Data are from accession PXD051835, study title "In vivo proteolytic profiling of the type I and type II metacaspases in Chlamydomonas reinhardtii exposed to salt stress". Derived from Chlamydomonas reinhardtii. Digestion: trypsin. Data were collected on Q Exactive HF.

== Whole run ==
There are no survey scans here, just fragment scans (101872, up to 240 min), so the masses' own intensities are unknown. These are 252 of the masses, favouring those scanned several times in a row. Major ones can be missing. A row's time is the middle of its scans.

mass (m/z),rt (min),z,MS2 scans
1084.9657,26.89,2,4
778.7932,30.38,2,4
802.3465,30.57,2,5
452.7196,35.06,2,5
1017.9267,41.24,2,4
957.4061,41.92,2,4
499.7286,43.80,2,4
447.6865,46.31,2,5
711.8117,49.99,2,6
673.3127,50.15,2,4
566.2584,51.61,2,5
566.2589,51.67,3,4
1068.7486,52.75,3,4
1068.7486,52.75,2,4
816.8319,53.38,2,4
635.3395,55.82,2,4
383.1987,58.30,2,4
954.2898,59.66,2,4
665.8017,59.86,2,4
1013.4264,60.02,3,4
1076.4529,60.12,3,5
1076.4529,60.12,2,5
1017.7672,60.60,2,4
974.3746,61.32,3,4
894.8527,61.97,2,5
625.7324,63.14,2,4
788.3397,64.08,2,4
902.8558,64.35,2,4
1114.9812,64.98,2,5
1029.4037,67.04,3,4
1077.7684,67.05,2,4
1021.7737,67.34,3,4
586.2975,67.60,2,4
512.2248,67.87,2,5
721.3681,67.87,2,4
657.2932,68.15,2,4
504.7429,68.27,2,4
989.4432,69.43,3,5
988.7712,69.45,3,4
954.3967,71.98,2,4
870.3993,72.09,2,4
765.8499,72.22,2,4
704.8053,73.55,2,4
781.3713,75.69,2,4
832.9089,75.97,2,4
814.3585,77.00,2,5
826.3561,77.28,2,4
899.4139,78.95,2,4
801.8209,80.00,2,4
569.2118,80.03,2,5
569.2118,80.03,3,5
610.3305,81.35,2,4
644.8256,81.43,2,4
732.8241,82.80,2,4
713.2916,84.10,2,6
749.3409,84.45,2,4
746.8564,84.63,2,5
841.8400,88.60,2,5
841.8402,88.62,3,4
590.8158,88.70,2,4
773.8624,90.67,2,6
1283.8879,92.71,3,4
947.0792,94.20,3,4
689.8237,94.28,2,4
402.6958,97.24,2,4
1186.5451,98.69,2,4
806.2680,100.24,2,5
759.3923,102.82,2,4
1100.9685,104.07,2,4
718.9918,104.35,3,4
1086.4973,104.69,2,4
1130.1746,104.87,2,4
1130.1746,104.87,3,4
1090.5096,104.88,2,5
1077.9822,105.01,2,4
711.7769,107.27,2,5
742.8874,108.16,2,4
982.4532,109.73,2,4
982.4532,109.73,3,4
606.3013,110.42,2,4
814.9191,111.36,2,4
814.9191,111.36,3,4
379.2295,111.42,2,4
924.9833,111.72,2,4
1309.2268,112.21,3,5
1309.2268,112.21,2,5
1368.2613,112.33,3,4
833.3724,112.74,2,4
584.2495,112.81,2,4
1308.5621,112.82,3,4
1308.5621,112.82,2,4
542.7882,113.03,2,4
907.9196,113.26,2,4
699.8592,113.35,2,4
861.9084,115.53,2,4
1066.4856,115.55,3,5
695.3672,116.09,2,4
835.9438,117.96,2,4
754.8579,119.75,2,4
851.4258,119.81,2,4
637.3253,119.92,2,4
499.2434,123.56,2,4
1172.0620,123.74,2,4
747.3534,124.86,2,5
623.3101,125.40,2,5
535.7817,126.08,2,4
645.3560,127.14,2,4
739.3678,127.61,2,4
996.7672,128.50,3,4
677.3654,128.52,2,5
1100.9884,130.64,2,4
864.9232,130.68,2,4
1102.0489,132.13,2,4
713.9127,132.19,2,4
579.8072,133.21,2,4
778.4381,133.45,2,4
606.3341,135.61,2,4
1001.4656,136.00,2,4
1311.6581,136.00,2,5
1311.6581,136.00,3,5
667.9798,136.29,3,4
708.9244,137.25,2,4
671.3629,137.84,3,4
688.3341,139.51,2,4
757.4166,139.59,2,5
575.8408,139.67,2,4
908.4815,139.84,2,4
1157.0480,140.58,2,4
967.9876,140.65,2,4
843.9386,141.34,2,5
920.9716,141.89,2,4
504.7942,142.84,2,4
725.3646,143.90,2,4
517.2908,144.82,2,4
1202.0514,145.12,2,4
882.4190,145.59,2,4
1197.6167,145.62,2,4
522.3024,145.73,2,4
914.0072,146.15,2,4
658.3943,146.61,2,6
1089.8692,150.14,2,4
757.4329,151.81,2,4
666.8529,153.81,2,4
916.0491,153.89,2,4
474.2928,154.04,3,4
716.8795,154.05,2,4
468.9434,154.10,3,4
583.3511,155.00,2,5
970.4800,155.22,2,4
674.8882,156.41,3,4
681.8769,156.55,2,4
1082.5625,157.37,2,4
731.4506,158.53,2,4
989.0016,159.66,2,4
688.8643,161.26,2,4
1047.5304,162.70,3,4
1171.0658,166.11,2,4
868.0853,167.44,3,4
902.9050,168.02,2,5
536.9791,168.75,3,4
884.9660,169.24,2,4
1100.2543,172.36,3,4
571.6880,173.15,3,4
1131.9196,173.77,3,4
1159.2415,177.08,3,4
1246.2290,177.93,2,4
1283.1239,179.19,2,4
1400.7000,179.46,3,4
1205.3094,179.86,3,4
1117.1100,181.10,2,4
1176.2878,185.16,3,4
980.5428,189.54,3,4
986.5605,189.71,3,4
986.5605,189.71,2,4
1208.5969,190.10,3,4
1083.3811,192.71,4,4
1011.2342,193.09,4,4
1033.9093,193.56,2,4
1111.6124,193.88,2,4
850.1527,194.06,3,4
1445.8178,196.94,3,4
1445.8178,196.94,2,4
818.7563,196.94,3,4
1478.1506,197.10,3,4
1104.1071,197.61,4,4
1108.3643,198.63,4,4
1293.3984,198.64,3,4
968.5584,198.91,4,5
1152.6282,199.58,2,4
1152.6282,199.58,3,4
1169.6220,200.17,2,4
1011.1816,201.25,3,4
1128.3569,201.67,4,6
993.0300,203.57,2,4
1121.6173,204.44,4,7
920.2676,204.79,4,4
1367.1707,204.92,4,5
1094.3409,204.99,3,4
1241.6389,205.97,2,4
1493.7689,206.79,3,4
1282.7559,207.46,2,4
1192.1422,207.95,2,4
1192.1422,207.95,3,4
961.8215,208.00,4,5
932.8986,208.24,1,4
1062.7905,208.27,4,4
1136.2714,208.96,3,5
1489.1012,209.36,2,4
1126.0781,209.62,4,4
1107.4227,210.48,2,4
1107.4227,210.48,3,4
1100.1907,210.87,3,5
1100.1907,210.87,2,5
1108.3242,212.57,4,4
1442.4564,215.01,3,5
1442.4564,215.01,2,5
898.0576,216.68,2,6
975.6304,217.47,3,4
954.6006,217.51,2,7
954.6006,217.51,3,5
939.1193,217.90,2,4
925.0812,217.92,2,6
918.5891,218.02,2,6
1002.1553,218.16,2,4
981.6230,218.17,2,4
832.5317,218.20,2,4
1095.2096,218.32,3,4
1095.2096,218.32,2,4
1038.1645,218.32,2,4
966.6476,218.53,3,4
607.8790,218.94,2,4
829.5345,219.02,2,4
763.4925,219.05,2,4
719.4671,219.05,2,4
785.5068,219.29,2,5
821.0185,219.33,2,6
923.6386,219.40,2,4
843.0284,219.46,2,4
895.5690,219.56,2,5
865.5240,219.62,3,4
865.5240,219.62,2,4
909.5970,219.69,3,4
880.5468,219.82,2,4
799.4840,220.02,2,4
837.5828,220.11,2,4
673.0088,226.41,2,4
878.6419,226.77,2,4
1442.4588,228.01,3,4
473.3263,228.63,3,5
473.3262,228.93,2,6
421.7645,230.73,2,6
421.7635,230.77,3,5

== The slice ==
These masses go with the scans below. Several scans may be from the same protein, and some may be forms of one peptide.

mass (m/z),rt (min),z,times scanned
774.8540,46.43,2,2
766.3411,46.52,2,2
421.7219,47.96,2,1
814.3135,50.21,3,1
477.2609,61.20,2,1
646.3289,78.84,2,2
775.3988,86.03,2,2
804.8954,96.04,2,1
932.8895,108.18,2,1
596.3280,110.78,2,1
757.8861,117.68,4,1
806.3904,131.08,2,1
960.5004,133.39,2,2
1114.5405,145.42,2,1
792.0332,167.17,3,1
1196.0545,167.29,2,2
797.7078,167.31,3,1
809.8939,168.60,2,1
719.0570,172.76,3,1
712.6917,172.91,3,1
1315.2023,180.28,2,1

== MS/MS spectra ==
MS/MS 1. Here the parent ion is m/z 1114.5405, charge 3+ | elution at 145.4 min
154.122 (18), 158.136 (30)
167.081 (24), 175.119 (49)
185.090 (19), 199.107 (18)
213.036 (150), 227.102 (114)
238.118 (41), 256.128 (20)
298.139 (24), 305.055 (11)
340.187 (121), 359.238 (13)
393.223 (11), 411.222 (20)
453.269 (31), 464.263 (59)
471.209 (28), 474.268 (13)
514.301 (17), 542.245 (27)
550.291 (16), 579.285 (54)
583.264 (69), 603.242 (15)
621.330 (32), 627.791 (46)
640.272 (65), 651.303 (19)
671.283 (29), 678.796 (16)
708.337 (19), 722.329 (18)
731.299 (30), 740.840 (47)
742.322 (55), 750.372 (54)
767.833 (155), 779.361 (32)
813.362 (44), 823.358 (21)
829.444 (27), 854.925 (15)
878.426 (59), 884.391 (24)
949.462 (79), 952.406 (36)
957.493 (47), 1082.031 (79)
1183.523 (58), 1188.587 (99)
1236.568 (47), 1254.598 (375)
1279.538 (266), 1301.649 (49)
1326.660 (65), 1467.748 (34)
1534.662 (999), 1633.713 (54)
Matches:
  VAGPPQAEGAASM(+15.99)APELLVPSAPTEEEDDFAAR at M+2 [0.90]
Protein: Uncharacterized protein (CHLRE_12g554103v5, A0A2K3D747)
Fragment ions:
| m/z | ion |
|---|---|
| 175.119 | y1 +R |
| 464.263 | y4 +FAA |
| 579.285 | y5 +D |
| 823.358 | y7 +ED |
| 952.406 | y8 +E |
| 1279.538 | y11 +PTE |
| 640.272 | y11++ |
| 1534.662 | y14 +PSA |
| 767.833 | y14++ |
| 1633.713 | y15 +V |
| 550.291 | b6 |
| 621.330 | b7 +A |
| 750.372 | b8 +E |
| 878.426 | b10 +GA |
| 949.462 | b11 +A |
| 1183.523 | b13 +SM(+15.99) |
| 1254.598 | b14 +A |
| 1236.568 | b14-H2O |
| 167.081 | internal-PS-H2O |
| 185.090 | internal-PS |
| 199.107 | internal-PT |
| 227.102 | internal-PE |
| 238.118 | internal-PSA-H2O |
| 256.128 | internal-PSA |
| 298.139 | internal-APE |
| 340.187 | internal-PEL |
| 411.222 | internal-APEL |
| 453.269 | internal-PELL |

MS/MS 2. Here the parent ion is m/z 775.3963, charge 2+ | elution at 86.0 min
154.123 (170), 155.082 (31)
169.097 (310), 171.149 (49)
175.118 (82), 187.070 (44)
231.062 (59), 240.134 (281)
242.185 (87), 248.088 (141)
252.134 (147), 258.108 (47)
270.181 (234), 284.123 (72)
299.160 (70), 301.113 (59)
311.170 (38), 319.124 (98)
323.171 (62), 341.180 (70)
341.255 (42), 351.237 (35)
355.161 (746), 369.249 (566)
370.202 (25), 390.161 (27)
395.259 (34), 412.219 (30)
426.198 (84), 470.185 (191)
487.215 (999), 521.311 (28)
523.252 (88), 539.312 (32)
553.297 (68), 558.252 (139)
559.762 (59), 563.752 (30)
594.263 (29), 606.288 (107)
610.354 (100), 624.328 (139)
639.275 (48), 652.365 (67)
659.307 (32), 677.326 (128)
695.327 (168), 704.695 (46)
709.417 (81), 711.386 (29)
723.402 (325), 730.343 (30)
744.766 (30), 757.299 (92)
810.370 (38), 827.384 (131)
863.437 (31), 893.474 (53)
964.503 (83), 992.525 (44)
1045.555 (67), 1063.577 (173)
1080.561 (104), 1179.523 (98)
Matches:
  K(+70.04)AVPGEAPATAPAADN [0.90]
Protein: Methyltransferase type 11 domain-containing protein (CHLRE_06g286350v5, A0A2K3DQ49)
Fragment ions:
| m/z | ion |
|---|---|
| 248.088 | y2 +DN |
| 319.124 | y3 +A |
| 390.161 | y4 +A |
| 487.215 | y5 +P |
| 558.252 | y6 +A |
| 730.343 | y8 +AT |
| 827.384 | y9 +P |
| 270.181 | b2 +K(+70.04)A |
| 369.249 | b3 +V |
| 652.365 | b6 +PGE |
| 723.402 | b7 +A |
| 1063.577 | b11 |
| 231.062 | y2-NH3 |
| 301.113 | y3-H2O |
| 470.185 | y5-NH3 |
| 810.370 | y9-NH3 |
| 351.237 | b3-H2O |
| 171.149 | a1 |
| 242.185 | a2 |
| 341.255 | a3 |
| 155.082 | internal-PG |
| 169.097 | internal-AP |
| 187.070 | internal-GE |
| 240.134 | internal-APA |
| 258.108 | internal-GEA |
| 284.123 | internal-PGE |
| 311.170 | internal-APAA |
| 341.180 | internal-APAT |
| 355.161 | internal-PGEA |
| 523.252 | internal-PGEAPA |

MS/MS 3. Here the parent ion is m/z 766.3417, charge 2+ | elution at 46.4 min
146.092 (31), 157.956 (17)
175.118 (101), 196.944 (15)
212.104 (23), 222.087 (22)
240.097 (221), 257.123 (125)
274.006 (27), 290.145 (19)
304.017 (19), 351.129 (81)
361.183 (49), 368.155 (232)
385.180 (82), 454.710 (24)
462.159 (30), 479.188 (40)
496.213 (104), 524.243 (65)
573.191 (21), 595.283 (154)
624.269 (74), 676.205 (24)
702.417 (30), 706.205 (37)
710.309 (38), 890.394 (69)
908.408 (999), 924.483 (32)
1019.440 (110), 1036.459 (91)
Matches:
  (-17.03)-QQQQQPTDAYADR [0.99]
Protein: Uncharacterized protein (CHLRE_16g684250v5, A0A2K3CUU7)
Fragment ions:
| m/z | ion |
|---|---|
| 175.118 | y1 +R |
| 290.145 | y2 +D |
| 361.183 | y3 +A |
| 524.243 | y4 +Y |
| 595.283 | y5 +A |
| 710.309 | y6 +D |
| 908.408 | y8 +PT |
| 454.710 | y8++ |
| 1036.459 | y9 +Q |
| 240.097 | b2 +(-17.03)-QQ |
| 368.155 | b3 +Q |
| 496.213 | b4 +Q |
| 624.269 | b5 +Q |
| 890.394 | y8-H2O |
| 1019.440 | y9-NH3 |
| 222.087 | b2-H2O |
| 351.129 | b3-NH3 |
| 479.188 | b4-NH3 |
| 212.104 | a2 |
| 257.123 | internal-QQ |
| 385.180 | internal-QQQ |

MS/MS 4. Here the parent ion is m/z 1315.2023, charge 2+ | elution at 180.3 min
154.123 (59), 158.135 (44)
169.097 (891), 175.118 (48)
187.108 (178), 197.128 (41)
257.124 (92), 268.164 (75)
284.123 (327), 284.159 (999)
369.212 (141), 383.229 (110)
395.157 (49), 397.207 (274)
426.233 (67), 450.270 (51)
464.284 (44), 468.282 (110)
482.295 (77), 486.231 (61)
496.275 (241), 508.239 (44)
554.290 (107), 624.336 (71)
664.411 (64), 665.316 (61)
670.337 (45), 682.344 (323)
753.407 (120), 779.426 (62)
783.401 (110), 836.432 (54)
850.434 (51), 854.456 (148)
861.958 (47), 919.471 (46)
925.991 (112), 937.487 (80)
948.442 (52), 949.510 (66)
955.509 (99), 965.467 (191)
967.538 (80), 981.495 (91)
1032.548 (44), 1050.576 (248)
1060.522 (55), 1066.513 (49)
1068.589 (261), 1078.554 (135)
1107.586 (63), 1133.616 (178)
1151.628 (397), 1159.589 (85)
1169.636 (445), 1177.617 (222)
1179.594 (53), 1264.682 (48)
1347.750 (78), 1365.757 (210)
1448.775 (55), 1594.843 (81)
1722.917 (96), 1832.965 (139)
Matches:
  TPGLLSLGDTLTPVTQQQPADLVPAP [0.99]
Protein: MOSC domain-containing protein (ARC, F8UWQ7)
Fragment ions:
| m/z | ion |
|---|---|
| 187.108 | y2 +AP |
| 284.159 | y3 +P |
| 383.229 | y4 +V |
| 779.426 | y8 |
| 369.212 | b4 |
| 482.295 | b5 +L |
| 854.456 | b9 |
| 955.509 | b10 +T |
| 1068.589 | b11 +L |
| 1169.636 | b12 +T |
| 1365.757 | b14 +PV |
| 1722.917 | b17 +TQQ |
| 169.097 | y2-H2O |
| 464.284 | b5-H2O |
| 937.487 | b10-H2O |
| 1050.576 | b11-H2O |
| 1151.628 | b12-H2O |
| 1347.750 | b14-H2O |
| 1832.965 | b18-H2O |
| 197.128 | internal-PV |
| 257.124 | internal-QQ |
| 268.164 | internal-PGL |
| 284.123 | internal-PAD |
| 397.207 | internal-PADL |
| 426.233 | internal-PVTQ |
| 468.282 | internal-PGLLS |
| 486.231 | internal-TQQQ |
| 496.275 | internal-PADLV |
| 554.290 | internal-PVTQQ |
| 682.344 | internal-PVTQQQ |

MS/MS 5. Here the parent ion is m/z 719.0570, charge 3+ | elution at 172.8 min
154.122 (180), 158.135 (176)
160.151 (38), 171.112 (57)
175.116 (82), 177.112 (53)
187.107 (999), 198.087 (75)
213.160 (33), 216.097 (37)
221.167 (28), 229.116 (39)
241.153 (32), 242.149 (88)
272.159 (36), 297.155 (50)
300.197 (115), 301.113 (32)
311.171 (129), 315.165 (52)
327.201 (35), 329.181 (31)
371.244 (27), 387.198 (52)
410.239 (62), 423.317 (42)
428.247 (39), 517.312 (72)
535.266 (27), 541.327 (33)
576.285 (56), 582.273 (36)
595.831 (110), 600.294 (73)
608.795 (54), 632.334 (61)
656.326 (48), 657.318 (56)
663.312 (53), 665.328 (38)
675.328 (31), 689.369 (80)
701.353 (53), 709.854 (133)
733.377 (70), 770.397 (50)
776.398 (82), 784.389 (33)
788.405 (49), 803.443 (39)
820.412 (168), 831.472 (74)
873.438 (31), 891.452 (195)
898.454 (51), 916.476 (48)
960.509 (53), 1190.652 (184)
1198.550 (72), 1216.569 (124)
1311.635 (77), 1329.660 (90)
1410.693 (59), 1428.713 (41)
Matches:
  VATTSGTGLQNGELVLQSVLPA [0.90]
Protein: Uridine diphosphate glucose pyrophosphatase NUDT14 (CHLRE_11g467524v5, A0A2K3D761)
Fragment ions:
| m/z | ion |
|---|---|
| 187.107 | y2 +PA |
| 300.197 | y3 +L |
| 171.112 | b2 +VA |
| 272.159 | b3 +T |
| 675.328 | b8 |
| 788.405 | b9 +L |
| 916.476 | b10 +Q |
| 1216.569 | b13 +NGE |
| 1329.660 | b14 +L |
| 1428.713 | b15 +V |
| 600.294 | b7-H2O |
| 657.318 | b8-H2O |
| 770.397 | b9-H2O |
| 898.454 | b10-H2O |
| 1198.550 | b13-H2O |
| 1311.635 | b14-H2O |
| 198.087 | internal-GTG-H2O |
| 216.097 | internal-GTG |
| 297.155 | internal-QSV-H2O |
| 301.113 | internal-NGE |
| 311.171 | internal-LQS-H2O |
| 315.165 | internal-QSV |
| 329.181 | internal-LQS |
| 428.247 | internal-VLQS |

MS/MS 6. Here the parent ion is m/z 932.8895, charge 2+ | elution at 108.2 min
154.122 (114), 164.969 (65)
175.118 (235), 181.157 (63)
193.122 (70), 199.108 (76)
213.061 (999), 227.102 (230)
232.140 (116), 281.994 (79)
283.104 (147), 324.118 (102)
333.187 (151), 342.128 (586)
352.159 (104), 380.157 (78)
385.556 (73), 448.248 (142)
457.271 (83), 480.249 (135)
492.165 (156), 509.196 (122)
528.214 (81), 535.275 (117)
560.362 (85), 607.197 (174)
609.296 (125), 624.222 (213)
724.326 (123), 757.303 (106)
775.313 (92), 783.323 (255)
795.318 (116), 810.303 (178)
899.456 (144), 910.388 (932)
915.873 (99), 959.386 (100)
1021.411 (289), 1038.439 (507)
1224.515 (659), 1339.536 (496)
Matches:
  QGNPEDWQGEDEFTGR [0.99]
Protein: GYF domain-containing protein (CHLRE_17g738850v5, A0A2K3CRK8)
Fragment ions:
| m/z | ion |
|---|---|
| 175.118 | y1 +R |
| 232.140 | y2 +G |
| 333.187 | y3 +T |
| 480.249 | y4 +F |
| 609.296 | y5 +E |
| 724.326 | y6 +D |
| 910.388 | y8 +GE |
| 1038.439 | y9 +Q |
| 1224.515 | y10 +W |
| 1339.536 | y11 +D |
| 783.323 | y13++ +PE |
| 1021.411 | y9-NH3 |
| 283.104 | b3-NH3 |
| 380.157 | b4-NH3 |
| 509.196 | b5-NH3 |
| 624.222 | b6-NH3 |
| 810.303 | b7-NH3 |
| 199.108 | internal-PE-CO |
| 227.102 | internal-PE |
| 324.118 | internal-PED-H2O |
| 342.128 | internal-PED |

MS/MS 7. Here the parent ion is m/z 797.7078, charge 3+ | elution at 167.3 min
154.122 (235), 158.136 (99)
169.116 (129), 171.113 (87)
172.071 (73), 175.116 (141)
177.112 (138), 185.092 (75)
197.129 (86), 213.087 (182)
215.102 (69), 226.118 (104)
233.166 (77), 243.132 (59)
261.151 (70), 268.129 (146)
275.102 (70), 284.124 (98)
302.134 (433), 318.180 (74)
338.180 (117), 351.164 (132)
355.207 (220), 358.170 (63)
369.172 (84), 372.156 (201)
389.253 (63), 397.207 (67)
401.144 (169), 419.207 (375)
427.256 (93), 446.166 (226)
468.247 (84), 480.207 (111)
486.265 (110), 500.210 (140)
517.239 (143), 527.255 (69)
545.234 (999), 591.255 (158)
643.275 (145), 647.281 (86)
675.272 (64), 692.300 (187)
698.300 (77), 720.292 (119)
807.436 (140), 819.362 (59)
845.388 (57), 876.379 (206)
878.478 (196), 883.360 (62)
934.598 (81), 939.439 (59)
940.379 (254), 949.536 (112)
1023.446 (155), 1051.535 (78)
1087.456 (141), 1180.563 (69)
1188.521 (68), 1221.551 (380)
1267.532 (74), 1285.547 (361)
Matches:
  QYGNVFIGVQPTFGYEGDPM(+15.99)R [0.90]
Protein: magnesium chelatase (CHLRE_07g325500v5, A8I7P5)
Fragment ions:
| m/z | ion |
|---|---|
| 175.116 | y1 +R |
| 419.207 | y3 +PM(+15.99) |
| 591.255 | y5 +GD |
| 720.292 | y6 +E |
| 883.360 | y7 +Y |
| 940.379 | y8 +G |
| 1087.456 | y9 +F |
| 1188.521 | y10 +T |
| 1285.547 | y11 +P |
| 643.275 | y11++ |
| 355.207 | y3-CH4SO |
| 527.255 | y5-CH4SO |
| 819.362 | y7-CH4SO |
| 876.379 | y8-CH4SO |
| 1023.446 | y9-CH4SO |
| 1221.551 | y11-CH4SO |
| 1267.532 | y11-H2O |
| 698.300 | y12-H2O++ |
| 275.102 | b2-NH3 |
| 446.166 | b4-NH3 |
| 545.234 | b5-NH3 |
| 692.300 | b6-NH3 |
| 318.180 | internal-FIG |

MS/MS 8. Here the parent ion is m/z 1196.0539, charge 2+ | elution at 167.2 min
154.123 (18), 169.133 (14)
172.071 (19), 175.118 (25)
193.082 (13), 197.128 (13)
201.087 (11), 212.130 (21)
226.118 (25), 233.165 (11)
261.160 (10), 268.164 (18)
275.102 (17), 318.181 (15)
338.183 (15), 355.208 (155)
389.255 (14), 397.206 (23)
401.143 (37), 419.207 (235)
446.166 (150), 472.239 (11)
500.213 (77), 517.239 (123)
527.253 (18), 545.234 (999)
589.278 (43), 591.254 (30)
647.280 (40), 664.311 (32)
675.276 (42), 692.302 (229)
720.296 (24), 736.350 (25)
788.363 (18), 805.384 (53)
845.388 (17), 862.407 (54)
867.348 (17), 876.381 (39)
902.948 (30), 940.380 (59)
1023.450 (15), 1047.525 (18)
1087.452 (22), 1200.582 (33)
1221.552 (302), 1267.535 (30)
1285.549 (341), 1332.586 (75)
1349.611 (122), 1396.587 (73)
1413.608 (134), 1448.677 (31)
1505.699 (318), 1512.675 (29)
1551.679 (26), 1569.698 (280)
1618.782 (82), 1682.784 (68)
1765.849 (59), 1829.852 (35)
Same neutral mass as scan 7, in a different charge state and at about the same time. The peaks in common include that scan's y1, y3, y5, y6, y8, y9 and y11.
Matches:
  QYGNVFIGVQPTFGYEGDPM(+15.99)R [0.99]
Protein: magnesium chelatase (CHLRE_07g325500v5, A8I7P5)
Fragment ions:
| m/z | ion |
|---|---|
| 175.118 | y1 +R |
| 419.207 | y3 +PM(+15.99) |
| 591.254 | y5 +GD |
| 720.296 | y6 +E |
| 940.380 | y8 +GY |
| 1087.452 | y9 +F |
| 1285.549 | y11 +PT |
| 1413.608 | y12 +Q |
| 1512.675 | y13 +V |
| 1569.698 | y14 +G |
| 1682.784 | y15 +I |
| 1829.852 | y16 +F |
| 355.208 | y3-CH4SO |
| 527.253 | y5-CH4SO |
| 876.381 | y8-CH4SO |
| 1023.450 | y9-CH4SO |
| 1221.552 | y11-CH4SO |
| 1267.535 | y11-H2O |
| 1349.611 | y12-CH4SO |
| 1396.587 | y12-NH3 |
| 1448.677 | y13-CH4SO |
| 1505.699 | y14-CH4SO |
| 1551.679 | y14-H2O |
| 1618.782 | y15-CH4SO |
| 1765.849 | y16-CH4SO |
| 275.102 | b2-NH3 |
| 446.166 | b4-NH3 |
| 545.234 | b5-NH3 |
| 692.302 | b6-NH3 |
| 805.384 | b7-NH3 |
| 862.407 | b8-NH3 |
| 172.071 | internal-GN |
| 226.118 | internal-QP |
| 233.165 | internal-FI-CO |
| 261.160 | internal-FI |
| 318.181 | internal-FIG |

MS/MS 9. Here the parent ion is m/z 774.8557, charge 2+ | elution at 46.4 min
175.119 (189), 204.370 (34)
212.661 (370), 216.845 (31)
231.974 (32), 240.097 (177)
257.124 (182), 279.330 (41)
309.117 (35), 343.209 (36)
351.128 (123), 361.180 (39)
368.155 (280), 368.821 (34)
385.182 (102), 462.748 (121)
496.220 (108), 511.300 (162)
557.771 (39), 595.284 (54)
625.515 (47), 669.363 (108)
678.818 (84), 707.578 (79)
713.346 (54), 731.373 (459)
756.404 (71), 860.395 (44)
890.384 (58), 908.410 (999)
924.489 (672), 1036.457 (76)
Against scan 3, the neutral mass is about 17.03 Da heavier. Shared peaks include that scan's y1, y3, y5, y8 and y9. Moved by the same mass: that scan's b2 to 257.124, b3 to 385.182.
Matches:
  QQQQQPTDAYADR [0.99]
Protein: Uncharacterized protein (CHLRE_16g684250v5, A0A2K3CUU7)
Fragment ions:
| m/z | ion |
|---|---|
| 175.119 | y1 +R |
| 361.180 | y3 +AD |
| 595.284 | y5 +AY |
| 908.410 | y8 +PTD |
| 1036.457 | y9 +Q |
| 257.124 | b2 +QQ |
| 385.182 | b3 +Q |
| 240.097 | b2-NH3 |
| 368.155 | b3-NH3 |
| 496.220 | b4-NH3 |

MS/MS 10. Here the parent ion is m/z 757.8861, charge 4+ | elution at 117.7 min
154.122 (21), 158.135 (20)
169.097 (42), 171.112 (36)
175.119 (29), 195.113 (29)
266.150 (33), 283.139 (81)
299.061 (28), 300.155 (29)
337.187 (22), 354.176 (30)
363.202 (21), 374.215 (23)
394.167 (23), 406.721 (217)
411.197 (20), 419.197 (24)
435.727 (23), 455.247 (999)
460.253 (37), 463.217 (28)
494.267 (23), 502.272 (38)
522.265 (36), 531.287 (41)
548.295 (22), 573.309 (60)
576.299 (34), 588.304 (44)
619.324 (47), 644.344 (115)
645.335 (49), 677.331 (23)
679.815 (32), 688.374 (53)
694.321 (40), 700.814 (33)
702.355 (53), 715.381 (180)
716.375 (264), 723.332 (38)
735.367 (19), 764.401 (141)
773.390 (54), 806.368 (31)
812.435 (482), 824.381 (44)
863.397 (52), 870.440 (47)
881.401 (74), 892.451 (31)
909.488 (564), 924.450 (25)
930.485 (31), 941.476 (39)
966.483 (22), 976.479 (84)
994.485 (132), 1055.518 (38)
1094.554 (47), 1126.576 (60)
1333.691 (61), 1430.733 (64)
Matches:
  AVEYLM(+15.99)TGIPANAGPPPPAAGGAPPAAAQAQR [0.99]
Protein: Ubiquitin receptor RAD23 (CHLRE_08g366400v5, A0A2K3DGX6)
Fragment ions:
| m/z | ion |
|---|---|
| 175.119 | y1 +R |
| 374.215 | y3 +AQ |
| 502.272 | y4 +Q |
| 573.309 | y5 +A |
| 644.344 | y6 +A |
| 715.381 | y7 +A |
| 812.435 | y8 +P |
| 406.721 | y8++ |
| 909.488 | y9 +P |
| 455.247 | y9++ |
| 1094.554 | y12 +GGA |
| 1333.691 | y15 +PAA |
| 1430.733 | y16 +P |
| 764.401 | y17++ +P |
| 171.112 | b2 +AV |
| 300.155 | b3 +E |
| 463.217 | b4 +Y |
| 576.299 | b5 +L |
| 723.332 | b6 +M(+15.99) |
| 824.381 | b7 +T |
| 881.401 | b8 +G |
| 994.485 | b9 +I |
| 892.451 | y9-NH3 |
| 806.368 | b7-H2O |
| 863.397 | b8-H2O |
| 930.485 | b9-CH4SO |
| 976.479 | b9-H2O |
| 169.097 | internal-PA |
| 195.113 | internal-PP |
| 266.150 | internal-PPA |
| 283.139 | internal-PAN |
| 337.187 | internal-PPAA |
| 354.176 | internal-PANA |
| 363.202 | internal-PPPA |
| 411.197 | internal-PANAG |
| 419.197 | internal-LM(+15.99)TG |
| 460.253 | internal-PPPPA |
| 531.287 | internal-PPPPAA |

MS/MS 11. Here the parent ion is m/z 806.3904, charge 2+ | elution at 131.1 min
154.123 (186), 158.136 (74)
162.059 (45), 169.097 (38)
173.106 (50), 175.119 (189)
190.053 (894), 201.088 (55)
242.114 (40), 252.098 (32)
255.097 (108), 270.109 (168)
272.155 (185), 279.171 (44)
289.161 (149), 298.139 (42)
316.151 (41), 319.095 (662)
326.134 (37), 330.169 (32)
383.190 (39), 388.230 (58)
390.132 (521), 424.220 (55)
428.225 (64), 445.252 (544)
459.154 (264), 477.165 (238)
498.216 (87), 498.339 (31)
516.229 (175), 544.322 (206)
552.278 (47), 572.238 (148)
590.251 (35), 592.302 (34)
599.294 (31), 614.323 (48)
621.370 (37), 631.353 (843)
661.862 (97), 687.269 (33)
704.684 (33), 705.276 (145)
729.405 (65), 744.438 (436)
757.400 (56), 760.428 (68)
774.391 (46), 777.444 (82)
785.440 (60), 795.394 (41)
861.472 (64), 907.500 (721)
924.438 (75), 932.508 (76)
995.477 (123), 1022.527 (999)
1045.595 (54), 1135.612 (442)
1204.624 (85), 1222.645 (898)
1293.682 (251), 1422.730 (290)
Matches:
  (+42.01)-M(+15.99)EASLDYISVGVNR [0.99]
Protein: Elongator complex protein 2 (CHLRE_10g462750v5, A0A2K3DC06)
Fragment ions:
| m/z | ion |
|---|---|
| 175.119 | y1 +R |
| 289.161 | y2 +N |
| 388.230 | y3 +V |
| 445.252 | y4 +G |
| 544.322 | y5 +V |
| 631.353 | y6 +S |
| 744.438 | y7 +I |
| 907.500 | y8 +Y |
| 1022.527 | y9 +D |
| 1135.612 | y10 +L |
| 1222.645 | y11 +S |
| 1293.682 | y12 +A |
| 1422.730 | y13 +E |
| 190.053 | b1 +(+42.01)-M(+15.99) |
| 319.095 | b2 +E |
| 390.132 | b3 +A |
| 477.165 | b4 +S |
| 590.251 | b5 +L |
| 705.276 | b6 +D |
| 428.225 | y4-NH3 |
| 614.323 | y6-NH3 |
| 1204.624 | y11-H2O |
| 255.097 | b2-CH4SO |
| 326.134 | b3-CH4SO |
| 459.154 | b4-H2O |
| 572.238 | b5-H2O |
| 687.269 | b6-H2O |
| 162.059 | a1 |
| 774.391 | parent-CH4SO++ |
| 201.088 | internal-EA |
| 298.139 | internal-SLD-H2O |
| 316.151 | internal-SLD |

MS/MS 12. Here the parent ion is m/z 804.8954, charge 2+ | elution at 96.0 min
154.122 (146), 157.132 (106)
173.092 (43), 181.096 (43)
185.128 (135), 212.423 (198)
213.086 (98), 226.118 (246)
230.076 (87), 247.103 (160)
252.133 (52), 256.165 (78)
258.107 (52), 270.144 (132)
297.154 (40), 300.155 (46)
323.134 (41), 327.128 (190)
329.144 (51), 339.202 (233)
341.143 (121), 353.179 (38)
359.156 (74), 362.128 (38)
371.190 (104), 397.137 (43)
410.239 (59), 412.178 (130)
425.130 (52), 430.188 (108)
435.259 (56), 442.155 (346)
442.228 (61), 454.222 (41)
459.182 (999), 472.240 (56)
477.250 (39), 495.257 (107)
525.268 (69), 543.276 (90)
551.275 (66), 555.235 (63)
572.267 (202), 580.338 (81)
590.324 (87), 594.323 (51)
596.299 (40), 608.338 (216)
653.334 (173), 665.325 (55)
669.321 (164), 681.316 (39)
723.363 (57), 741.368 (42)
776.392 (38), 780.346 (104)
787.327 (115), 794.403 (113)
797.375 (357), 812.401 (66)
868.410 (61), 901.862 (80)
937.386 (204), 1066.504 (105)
Matches:
  AIADATPTAPQLPDNN [0.99]
Protein: Uncharacterized protein (CHLRE_12g554103v5, A0A2K3D747)
Fragment ions:
| m/z | ion |
|---|---|
| 247.103 | y2 +NN |
| 362.128 | y3 +D |
| 459.182 | y4 +P |
| 572.267 | y5 +L |
| 797.375 | y7 +PQ |
| 868.410 | y8 +A |
| 1066.504 | y10 +PT |
| 185.128 | b2 +AI |
| 256.165 | b3 +A |
| 371.190 | b4 +D |
| 442.228 | b5 +A |
| 543.276 | b6 +T |
| 741.368 | b8 +PT |
| 230.076 | y2-NH3 |
| 442.155 | y4-NH3 |
| 555.235 | y5-NH3 |
| 780.346 | y7-NH3 |
| 353.179 | b4-H2O |
| 525.268 | b6-H2O |
| 723.363 | b8-H2O |
| 794.403 | b9-H2O |
| 157.132 | a2 |
| 173.092 | internal-AT |
| 213.086 | internal-PD |
| 226.118 | internal-PQ |
| 252.133 | internal-ATP-H2O |
| 258.107 | internal-ADA |
| 270.144 | internal-ATP |
| 297.154 | internal-APQ |
| 300.155 | internal-IAD |
| 327.128 | internal-PDN |
| 339.202 | internal-PQL |
| 359.156 | internal-ADAT |
| 410.239 | internal-APQL |
| 495.257 | internal-PTAPQ |
| 608.338 | internal-PTAPQL |
| 665.325 | internal-PQLPDN |

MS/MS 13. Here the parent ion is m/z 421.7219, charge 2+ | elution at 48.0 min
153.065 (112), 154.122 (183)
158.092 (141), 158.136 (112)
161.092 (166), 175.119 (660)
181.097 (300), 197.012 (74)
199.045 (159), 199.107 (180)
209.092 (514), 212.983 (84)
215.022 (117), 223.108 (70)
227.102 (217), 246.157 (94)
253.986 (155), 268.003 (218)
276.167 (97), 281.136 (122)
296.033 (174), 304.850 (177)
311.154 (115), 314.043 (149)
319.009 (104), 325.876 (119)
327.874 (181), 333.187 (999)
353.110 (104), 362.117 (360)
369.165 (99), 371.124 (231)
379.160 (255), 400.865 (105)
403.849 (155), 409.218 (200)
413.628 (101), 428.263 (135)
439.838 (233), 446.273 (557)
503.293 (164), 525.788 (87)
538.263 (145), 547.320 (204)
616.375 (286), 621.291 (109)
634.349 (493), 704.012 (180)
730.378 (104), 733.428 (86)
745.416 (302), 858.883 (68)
Matches:
  (-17.03)-QPTSLTGR [0.90]
Protein: NSG17 protein (NSG17, Q65Z16)
Fragment ions:
| m/z | ion |
|---|---|
| 175.119 | y1 +R |
| 333.187 | y3 +TG |
| 446.273 | y4 +L |
| 634.349 | y6 +TS |
| 209.092 | b2 +(-17.03)-QP |
| 158.092 | y1-NH3 |
| 428.263 | y4-H2O |
| 379.160 | b4-H2O |
| 181.097 | a2 |

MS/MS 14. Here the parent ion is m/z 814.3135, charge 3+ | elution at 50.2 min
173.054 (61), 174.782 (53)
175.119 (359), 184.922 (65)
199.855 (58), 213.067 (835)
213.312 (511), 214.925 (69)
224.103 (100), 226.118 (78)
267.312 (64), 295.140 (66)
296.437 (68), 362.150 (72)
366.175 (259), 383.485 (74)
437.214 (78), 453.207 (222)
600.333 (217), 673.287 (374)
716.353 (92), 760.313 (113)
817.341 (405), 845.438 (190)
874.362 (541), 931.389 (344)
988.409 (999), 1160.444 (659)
Matches:
  AGPSAATDGDM(+15.99)M(+15.99)GSGDGGGGSGYYDR [0.90]
Protein: Importin N-terminal domain-containing protein (CHLRE_02g097250v5, A0A2K3E212)
Fragment ions:
| m/z | ion |
|---|---|
| 175.119 | y1 +R |
| 453.207 | y3 +YD |
| 673.287 | y5 +GY |
| 760.313 | y6 +S |
| 817.341 | y7 +G |
| 874.362 | y8 +G |
| 931.389 | y9 +G |
| 988.409 | y10 +G |
| 1160.444 | y12 +GD |
| 226.118 | b3 +AGP |
| 295.140 | b4-H2O |
| 366.175 | b5-H2O |
| 437.214 | b6-H2O |
| 173.054 | internal-DG |

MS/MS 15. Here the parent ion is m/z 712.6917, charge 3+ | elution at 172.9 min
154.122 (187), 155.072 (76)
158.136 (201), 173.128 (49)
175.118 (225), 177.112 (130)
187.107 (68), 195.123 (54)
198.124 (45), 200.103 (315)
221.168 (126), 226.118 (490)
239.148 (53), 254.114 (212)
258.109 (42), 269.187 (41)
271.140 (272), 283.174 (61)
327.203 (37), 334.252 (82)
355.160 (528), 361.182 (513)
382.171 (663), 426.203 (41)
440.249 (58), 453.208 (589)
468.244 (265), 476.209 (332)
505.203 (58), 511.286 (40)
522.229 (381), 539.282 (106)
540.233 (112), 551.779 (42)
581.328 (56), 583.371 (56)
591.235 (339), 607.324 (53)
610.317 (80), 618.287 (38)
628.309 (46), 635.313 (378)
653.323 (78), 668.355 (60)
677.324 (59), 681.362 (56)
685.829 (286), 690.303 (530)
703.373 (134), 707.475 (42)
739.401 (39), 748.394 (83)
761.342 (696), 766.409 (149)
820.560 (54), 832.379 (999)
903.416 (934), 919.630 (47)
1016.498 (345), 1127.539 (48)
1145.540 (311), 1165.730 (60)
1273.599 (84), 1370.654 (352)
Matches:
  (-17.03)-QAAQASLLPQELAAAVDDGER [0.99]
Protein: Importin N-terminal domain-containing protein (CHLRE_02g097250v5, A0A2K3E212)
Fragment ions:
| m/z | ion |
|---|---|
| 175.118 | y1 +R |
| 361.182 | y3 +GE |
| 476.209 | y4 +D |
| 591.235 | y5 +D |
| 690.303 | y6 +V |
| 761.342 | y7 +A |
| 832.379 | y8 +A |
| 903.416 | y9 +A |
| 1016.498 | y10 +L |
| 1145.540 | y11 +E |
| 1273.599 | y12 +Q |
| 1370.654 | y13 +P |
| 685.829 | y13++ |
| 254.114 | b3 +(-17.03)-QAA |
| 382.171 | b4 +Q |
| 453.208 | b5 +A |
| 653.323 | b7 +SL |
| 766.409 | b8 +L |
| 1127.539 | y11-H2O |
| 522.229 | b6-H2O |
| 635.313 | b7-H2O |
| 748.394 | b8-H2O |
| 226.118 | a3 |
| 200.103 | internal-AQ |
| 258.109 | internal-QE |
| 271.140 | internal-AAQ |
| 327.203 | internal-LAAA |
| 355.160 | internal-PQE |
| 468.244 | internal-LPQE |
| 539.282 | internal-PQELA |
| 610.317 | internal-PQELAA |

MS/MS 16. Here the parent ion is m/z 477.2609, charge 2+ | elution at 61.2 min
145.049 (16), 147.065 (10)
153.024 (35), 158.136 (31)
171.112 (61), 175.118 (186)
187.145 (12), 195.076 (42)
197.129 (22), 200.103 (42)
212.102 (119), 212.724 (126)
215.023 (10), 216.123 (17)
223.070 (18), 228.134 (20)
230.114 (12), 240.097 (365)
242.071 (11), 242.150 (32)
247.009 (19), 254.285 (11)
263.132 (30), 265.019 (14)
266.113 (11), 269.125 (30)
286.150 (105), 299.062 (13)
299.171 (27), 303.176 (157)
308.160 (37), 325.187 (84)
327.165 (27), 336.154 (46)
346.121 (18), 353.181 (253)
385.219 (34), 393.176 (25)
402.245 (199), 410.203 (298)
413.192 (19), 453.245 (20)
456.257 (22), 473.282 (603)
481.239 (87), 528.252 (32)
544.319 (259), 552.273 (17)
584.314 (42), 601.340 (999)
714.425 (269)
Matches:
  (-17.03)-QQLGAAVQR [0.99]
Protein: Uncharacterized protein (CHLRE_02g115000v5, A0A2K3E385)
Fragment ions:
| m/z | ion |
|---|---|
| 175.118 | y1 +R |
| 303.176 | y2 +Q |
| 402.245 | y3 +V |
| 473.282 | y4 +A |
| 544.319 | y5 +A |
| 601.340 | y6 +G |
| 714.425 | y7 +L |
| 240.097 | b2 +(-17.03)-QQ |
| 353.181 | b3 +L |
| 410.203 | b4 +G |
| 481.239 | b5 +A |
| 552.273 | b6 +A |
| 286.150 | y2-NH3 |
| 385.219 | y3-NH3 |
| 456.257 | y4-NH3 |
| 584.314 | y6-NH3 |
| 223.070 | b2-NH3 |
| 336.154 | b3-NH3 |
| 393.176 | b4-NH3 |
| 212.102 | a2 |
| 325.187 | a3 |
| 453.245 | a5 |
| 171.112 | internal-LG |
| 200.103 | internal-GAA |
| 228.134 | internal-VQ |
| 242.150 | internal-QL |
| 299.171 | internal-QLG |

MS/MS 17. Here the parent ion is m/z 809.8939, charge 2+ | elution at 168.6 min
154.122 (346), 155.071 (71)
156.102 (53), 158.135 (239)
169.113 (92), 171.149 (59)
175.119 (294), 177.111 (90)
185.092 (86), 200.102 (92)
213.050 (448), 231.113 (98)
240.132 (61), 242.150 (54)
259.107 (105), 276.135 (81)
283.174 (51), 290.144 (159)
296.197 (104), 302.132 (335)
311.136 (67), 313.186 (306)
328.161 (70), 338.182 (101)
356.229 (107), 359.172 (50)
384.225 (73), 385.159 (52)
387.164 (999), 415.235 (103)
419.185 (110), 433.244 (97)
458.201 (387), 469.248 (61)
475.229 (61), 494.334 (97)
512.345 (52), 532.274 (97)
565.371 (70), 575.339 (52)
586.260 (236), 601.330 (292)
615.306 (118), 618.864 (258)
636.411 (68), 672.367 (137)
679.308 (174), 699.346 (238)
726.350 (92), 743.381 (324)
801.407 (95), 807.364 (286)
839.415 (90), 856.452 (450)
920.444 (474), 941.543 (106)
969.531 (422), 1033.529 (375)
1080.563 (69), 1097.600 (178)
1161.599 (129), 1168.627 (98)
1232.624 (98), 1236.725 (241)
Matches:
  (-17.03)-QFQAQLLQM(+15.99)IEDR [0.99]
Protein: peptidylprolyl isomerase (CHLRE_01g001750v5, A8JD56)
Fragment ions:
| m/z | ion |
|---|---|
| 175.119 | y1 +R |
| 290.144 | y2 +D |
| 419.185 | y3 +E |
| 532.274 | y4 +I |
| 679.308 | y5 +M(+15.99) |
| 807.364 | y6 +Q |
| 920.444 | y7 +L |
| 1033.529 | y8 +L |
| 1161.599 | y9 +Q |
| 1232.624 | y10 +A |
| 259.107 | b2 +(-17.03)-QF |
| 387.164 | b3 +Q |
| 458.201 | b4 +A |
| 586.260 | b5 +Q |
| 699.346 | b6 +L |
| 615.306 | y5-CH4SO |
| 856.452 | y7-CH4SO |
| 969.531 | y8-CH4SO |
| 1168.627 | y10-CH4SO |
| 231.113 | a2 |
| 359.172 | a3 |
| 313.186 | internal-AQL |
| 328.161 | internal-QAQ |
| 475.229 | internal-FQAQ |

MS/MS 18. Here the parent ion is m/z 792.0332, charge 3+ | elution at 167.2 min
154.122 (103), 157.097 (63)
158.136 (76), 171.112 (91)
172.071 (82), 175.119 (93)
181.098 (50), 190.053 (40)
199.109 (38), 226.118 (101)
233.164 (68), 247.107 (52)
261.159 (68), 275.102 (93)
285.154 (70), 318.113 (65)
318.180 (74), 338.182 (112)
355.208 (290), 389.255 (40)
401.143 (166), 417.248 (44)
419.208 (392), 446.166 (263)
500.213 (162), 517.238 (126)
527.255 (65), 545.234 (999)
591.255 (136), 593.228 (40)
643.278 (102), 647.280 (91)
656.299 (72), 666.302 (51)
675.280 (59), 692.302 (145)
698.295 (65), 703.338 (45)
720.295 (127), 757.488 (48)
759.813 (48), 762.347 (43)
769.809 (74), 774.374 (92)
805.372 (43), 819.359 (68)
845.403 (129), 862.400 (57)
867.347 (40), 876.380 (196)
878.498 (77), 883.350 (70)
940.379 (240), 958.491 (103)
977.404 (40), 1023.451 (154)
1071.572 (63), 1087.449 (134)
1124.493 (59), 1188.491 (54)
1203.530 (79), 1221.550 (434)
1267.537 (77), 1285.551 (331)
Compared with scan 8, this peptide measures about 17.02 Da lighter. The peaks in common include that scan's y1, y3, y5, y6, y8, y9 and y11.
Matches:
  (-17.03)-QYGNVFIGVQPTFGYEGDPM(+15.99)R [0.99]
Protein: magnesium chelatase (CHLRE_07g325500v5, A8I7P5)
Fragment ions:
| m/z | ion |
|---|---|
| 175.119 | y1 +R |
| 419.208 | y3 +PM(+15.99) |
| 591.255 | y5 +GD |
| 720.295 | y6 +E |
| 940.379 | y8 +GY |
| 1087.449 | y9 +F |
| 1188.491 | y10 +T |
| 1285.551 | y11 +P |
| 643.278 | y11++ |
| 275.102 | b2 +(-17.03)-QY |
| 446.166 | b4 +GN |
| 545.234 | b5 +V |
| 692.302 | b6 +F |
| 862.400 | b8 +IG |
| 355.208 | y3-CH4SO |
| 527.255 | y5-CH4SO |
| 656.299 | y6-CH4SO |
| 819.359 | y7-CH4SO |
| 876.380 | y8-CH4SO |
| 1023.451 | y9-CH4SO |
| 1124.493 | y10-CH4SO |
| 1221.550 | y11-CH4SO |
| 1267.537 | y11-H2O |
| 675.280 | b6-NH3 |
| 247.107 | a2 |
| 517.238 | a5 |
| 157.097 | internal-GV |
| 171.112 | internal-IG |
| 172.071 | internal-GN |
| 181.098 | internal-PT-H2O |
| 199.109 | internal-PT |
| 226.118 | internal-QP |
| 233.164 | internal-FI-CO |
| 261.159 | internal-FI |
| 285.154 | internal-GVQ |
| 318.180 | internal-FIG |
| 417.248 | internal-VFIG |

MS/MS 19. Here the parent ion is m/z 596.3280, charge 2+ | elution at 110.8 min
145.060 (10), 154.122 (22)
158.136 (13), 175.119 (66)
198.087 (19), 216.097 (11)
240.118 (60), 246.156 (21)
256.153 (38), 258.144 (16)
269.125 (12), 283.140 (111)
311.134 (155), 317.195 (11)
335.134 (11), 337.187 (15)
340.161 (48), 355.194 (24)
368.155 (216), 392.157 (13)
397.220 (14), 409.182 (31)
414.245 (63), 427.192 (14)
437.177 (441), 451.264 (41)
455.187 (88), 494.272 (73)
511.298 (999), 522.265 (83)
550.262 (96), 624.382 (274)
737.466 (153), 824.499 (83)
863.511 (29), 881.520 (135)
Matches:
  (-17.03)-QGAAGSLLPPAAR [0.99]
Protein: Uncharacterized protein (CHLRE_16g684950v5, A8IS96)
Fragment ions:
| m/z | ion |
|---|---|
| 175.119 | y1 +R |
| 246.156 | y2 +A |
| 317.195 | y3 +A |
| 414.245 | y4 +P |
| 511.298 | y5 +P |
| 624.382 | y6 +L |
| 737.466 | y7 +L |
| 824.499 | y8 +S |
| 881.520 | y9 +G |
| 311.134 | b4 |
| 368.155 | b5 +G |
| 455.187 | b6 +S |
| 397.220 | y4-NH3 |
| 494.272 | y5-NH3 |
| 863.511 | y9-H2O |
| 437.177 | b6-H2O |
| 550.262 | b7-H2O |
| 283.140 | a4 |
| 340.161 | a5 |
| 427.192 | a6 |
| 145.060 | internal-GS |
| 198.087 | internal-AGS-H2O |
| 216.097 | internal-AGS |
| 258.144 | internal-GSL |
| 337.187 | internal-PPAA |

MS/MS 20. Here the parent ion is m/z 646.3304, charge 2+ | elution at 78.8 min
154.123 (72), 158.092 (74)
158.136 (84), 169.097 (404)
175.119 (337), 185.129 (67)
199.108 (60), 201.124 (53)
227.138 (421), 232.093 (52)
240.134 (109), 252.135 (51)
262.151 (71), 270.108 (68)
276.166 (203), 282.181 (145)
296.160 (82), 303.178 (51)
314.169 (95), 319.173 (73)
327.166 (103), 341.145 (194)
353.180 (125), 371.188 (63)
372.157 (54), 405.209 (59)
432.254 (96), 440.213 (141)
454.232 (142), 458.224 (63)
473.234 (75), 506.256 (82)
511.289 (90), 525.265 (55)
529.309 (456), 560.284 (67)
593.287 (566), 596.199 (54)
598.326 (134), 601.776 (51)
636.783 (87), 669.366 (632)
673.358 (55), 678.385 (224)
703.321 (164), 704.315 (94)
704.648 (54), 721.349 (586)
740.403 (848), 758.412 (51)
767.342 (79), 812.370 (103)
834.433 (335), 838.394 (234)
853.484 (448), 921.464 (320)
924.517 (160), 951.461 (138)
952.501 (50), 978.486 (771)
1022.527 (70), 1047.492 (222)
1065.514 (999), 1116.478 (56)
Matches:
  (+42.01)-AISGSLQSTETR [0.99]
Protein: Uncharacterized protein (CHLRE_05g244850v5, A8I5E8)
Fragment ions:
| m/z | ion |
|---|---|
| 175.119 | y1 +R |
| 276.166 | y2 +T |
| 405.209 | y3 +E |
| 506.256 | y4 +T |
| 593.287 | y5 +S |
| 721.349 | y6 +Q |
| 834.433 | y7 +L |
| 921.464 | y8 +S |
| 978.486 | y9 +G |
| 1065.514 | y10 +S |
| 227.138 | b2 +(+42.01)-AI |
| 314.169 | b3 +S |
| 371.188 | b4 +G |
| 458.224 | b5 +S |
| 158.092 | y1-NH3 |
| 704.315 | y6-NH3 |
| 1047.492 | y10-H2O |
| 296.160 | b3-H2O |
| 353.180 | b4-H2O |
| 440.213 | b5-H2O |
| 201.124 | internal-IS |
| 232.093 | internal-SGS |

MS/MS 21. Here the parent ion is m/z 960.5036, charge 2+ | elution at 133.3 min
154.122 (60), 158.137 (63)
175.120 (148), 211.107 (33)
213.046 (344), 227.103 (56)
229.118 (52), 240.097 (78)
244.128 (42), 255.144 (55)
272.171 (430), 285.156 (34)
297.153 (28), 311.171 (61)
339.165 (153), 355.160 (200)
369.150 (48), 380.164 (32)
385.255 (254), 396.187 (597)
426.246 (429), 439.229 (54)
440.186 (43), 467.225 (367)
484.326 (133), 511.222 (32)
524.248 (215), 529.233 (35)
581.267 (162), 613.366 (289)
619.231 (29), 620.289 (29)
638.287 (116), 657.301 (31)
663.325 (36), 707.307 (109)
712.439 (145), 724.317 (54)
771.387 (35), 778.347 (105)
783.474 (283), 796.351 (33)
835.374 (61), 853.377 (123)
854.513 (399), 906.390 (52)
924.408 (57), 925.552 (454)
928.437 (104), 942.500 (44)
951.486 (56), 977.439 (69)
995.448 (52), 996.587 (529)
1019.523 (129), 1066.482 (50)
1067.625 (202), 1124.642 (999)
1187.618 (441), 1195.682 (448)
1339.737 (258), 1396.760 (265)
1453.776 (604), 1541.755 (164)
Matches:
  (-17.03)-QQVGAGGGSAGAAAAAVEVLPR [0.99]
Protein: Disease resistance R13L4/SHOC-2-like LRR domain-containing protein (CHLRE_06g311750v5, A0A2K3DRQ9)
Fragment ions:
| m/z | ion |
|---|---|
| 175.120 | y1 +R |
| 272.171 | y2 +P |
| 385.255 | y3 +L |
| 484.326 | y4 +V |
| 613.366 | y5 +E |
| 712.439 | y6 +V |
| 783.474 | y7 +A |
| 854.513 | y8 +A |
| 925.552 | y9 +A |
| 996.587 | y10 +A |
| 1067.625 | y11 +A |
| 1124.642 | y12 +G |
| 1195.682 | y13 +A |
| 1339.737 | y15 +GS |
| 1396.760 | y16 +G |
| 1453.776 | y17 +G |
| 240.097 | b2 +(-17.03)-QQ |
| 339.165 | b3 +V |
| 396.187 | b4 +G |
| 467.225 | b5 +A |
| 524.248 | b6 +G |
| 581.267 | b7 +G |
| 638.287 | b8 +G |
| 796.351 | b10 +SA |
| 853.377 | b11 +G |
| 924.408 | b12 +A |
| 995.448 | b13 +A |
| 1066.482 | b14 +A |
| 255.144 | y2-NH3 |
| 620.289 | b8-H2O |
| 707.307 | b9-H2O |
| 778.347 | b10-H2O |
| 835.374 | b11-H2O |
| 906.390 | b12-H2O |
| 977.439 | b13-H2O |
| 311.171 | a3 |
| 439.229 | a5 |
| 951.486 | parent-H2O++ |
| 211.107 | internal-VE-H2O |
| 229.118 | internal-VE |
| 285.156 | internal-QVG |

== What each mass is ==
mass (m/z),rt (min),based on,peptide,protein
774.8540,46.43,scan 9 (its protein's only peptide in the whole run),QQQQQPTDAYADR,Uncharacterized protein (A0A2K3CUU7) (rests on one peptide)
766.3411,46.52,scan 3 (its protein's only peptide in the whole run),(-17.03)-QQQQQPTDAYADR,Uncharacterized protein (A0A2K3CUU7) (rests on one peptide)
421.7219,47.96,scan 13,(-17.03)-QPTSLTGR,NSG17
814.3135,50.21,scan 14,AGPSAATDGDM(+15.99)M(+15.99)GSGDGGGGSGYYDR,Importin N-terminal domain-containing protein (A0A2K3E212)
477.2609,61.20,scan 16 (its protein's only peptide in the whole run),(-17.03)-QQLGAAVQR,Uncharacterized protein (A0A2K3E385) (rests on one peptide)
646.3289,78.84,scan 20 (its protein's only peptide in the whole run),(+42.01)-AISGSLQSTETR,Uncharacterized protein (A8I5E8) (rests on one peptide)
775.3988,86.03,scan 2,K(+70.04)AVPGEAPATAPAADN,Methyltransferase type 11 domain-containing protein (A0A2K3DQ49)
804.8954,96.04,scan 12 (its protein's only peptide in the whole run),AIADATPTAPQLPDNN,Uncharacterized protein (A0A2K3D747) (rests on one peptide)
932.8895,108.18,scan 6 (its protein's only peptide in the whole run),QGNPEDWQGEDEFTGR,GYF domain-containing protein (A0A2K3CRK8) (rests on one peptide)
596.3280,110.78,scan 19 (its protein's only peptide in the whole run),(-17.03)-QGAAGSLLPPAAR,Uncharacterized protein (A8IS96) (rests on one peptide)
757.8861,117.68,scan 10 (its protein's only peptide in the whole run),AVEYLM(+15.99)TGIPANAGPPPPAAGGAPPAAAQAQR,Ubiquitin receptor RAD23 (A0A2K3DGX6) (rests on one peptide)
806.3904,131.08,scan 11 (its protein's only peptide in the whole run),(+42.01)-M(+15.99)EASLDYISVGVNR,Elongator complex protein 2 (A0A2K3DC06) (rests on one peptide)
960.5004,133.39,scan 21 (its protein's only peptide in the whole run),(-17.03)-QQVGAGGGSAGAAAAAVEVLPR,Disease resistance R13L4/SHOC-2-like LRR domain-containing protein (A0A2K3DRQ9) (rests on one peptide)
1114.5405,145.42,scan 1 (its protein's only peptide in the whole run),VAGPPQAEGAASM(+15.99)APELLVPSAPTEEEDDFAAR at M+2,Uncharacterized protein (A0A2K3D747) (rests on one peptide)
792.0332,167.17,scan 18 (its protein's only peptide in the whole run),(-17.03)-QYGNVFIGVQPTFGYEGDPM(+15.99)R,magnesium chelatase (A8I7P5) (rests on one peptide)
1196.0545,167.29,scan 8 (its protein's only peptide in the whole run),QYGNVFIGVQPTFGYEGDPM(+15.99)R,magnesium chelatase (A8I7P5) (rests on one peptide)
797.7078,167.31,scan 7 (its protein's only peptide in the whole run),QYGNVFIGVQPTFGYEGDPM(+15.99)R,magnesium chelatase (A8I7P5) (rests on one peptide)
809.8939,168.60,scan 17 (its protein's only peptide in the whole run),(-17.03)-QFQAQLLQM(+15.99)IEDR,peptidylprolyl isomerase (A8JD56) (rests on one peptide)
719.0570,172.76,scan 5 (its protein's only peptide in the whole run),VATTSGTGLQNGELVLQSVLPA,Uridine diphosphate glucose pyrophosphatase NUDT14 (A0A2K3D761) (rests on one peptide)
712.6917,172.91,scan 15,(-17.03)-QAAQASLLPQELAAAVDDGER,Importin N-terminal domain-containing protein (A0A2K3E212)
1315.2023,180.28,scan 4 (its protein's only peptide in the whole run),TPGLLSLGDTLTPVTQQQPADLVPAP,ARC (rests on one peptide)

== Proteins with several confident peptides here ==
- Scans 1 and 12: 2 peptides of Uncharacterized protein (CHLRE_12g554103v5, A0A2K3D747). These scans cover residues 107-139 and 578-593 of its 593 residues.
- Scans 14 and 15: 2 peptides of Importin N-terminal domain-containing protein (CHLRE_02g097250v5, A0A2K3E212). These scans cover residues 1080-1105 and 1126-1146 of its 1151 residues.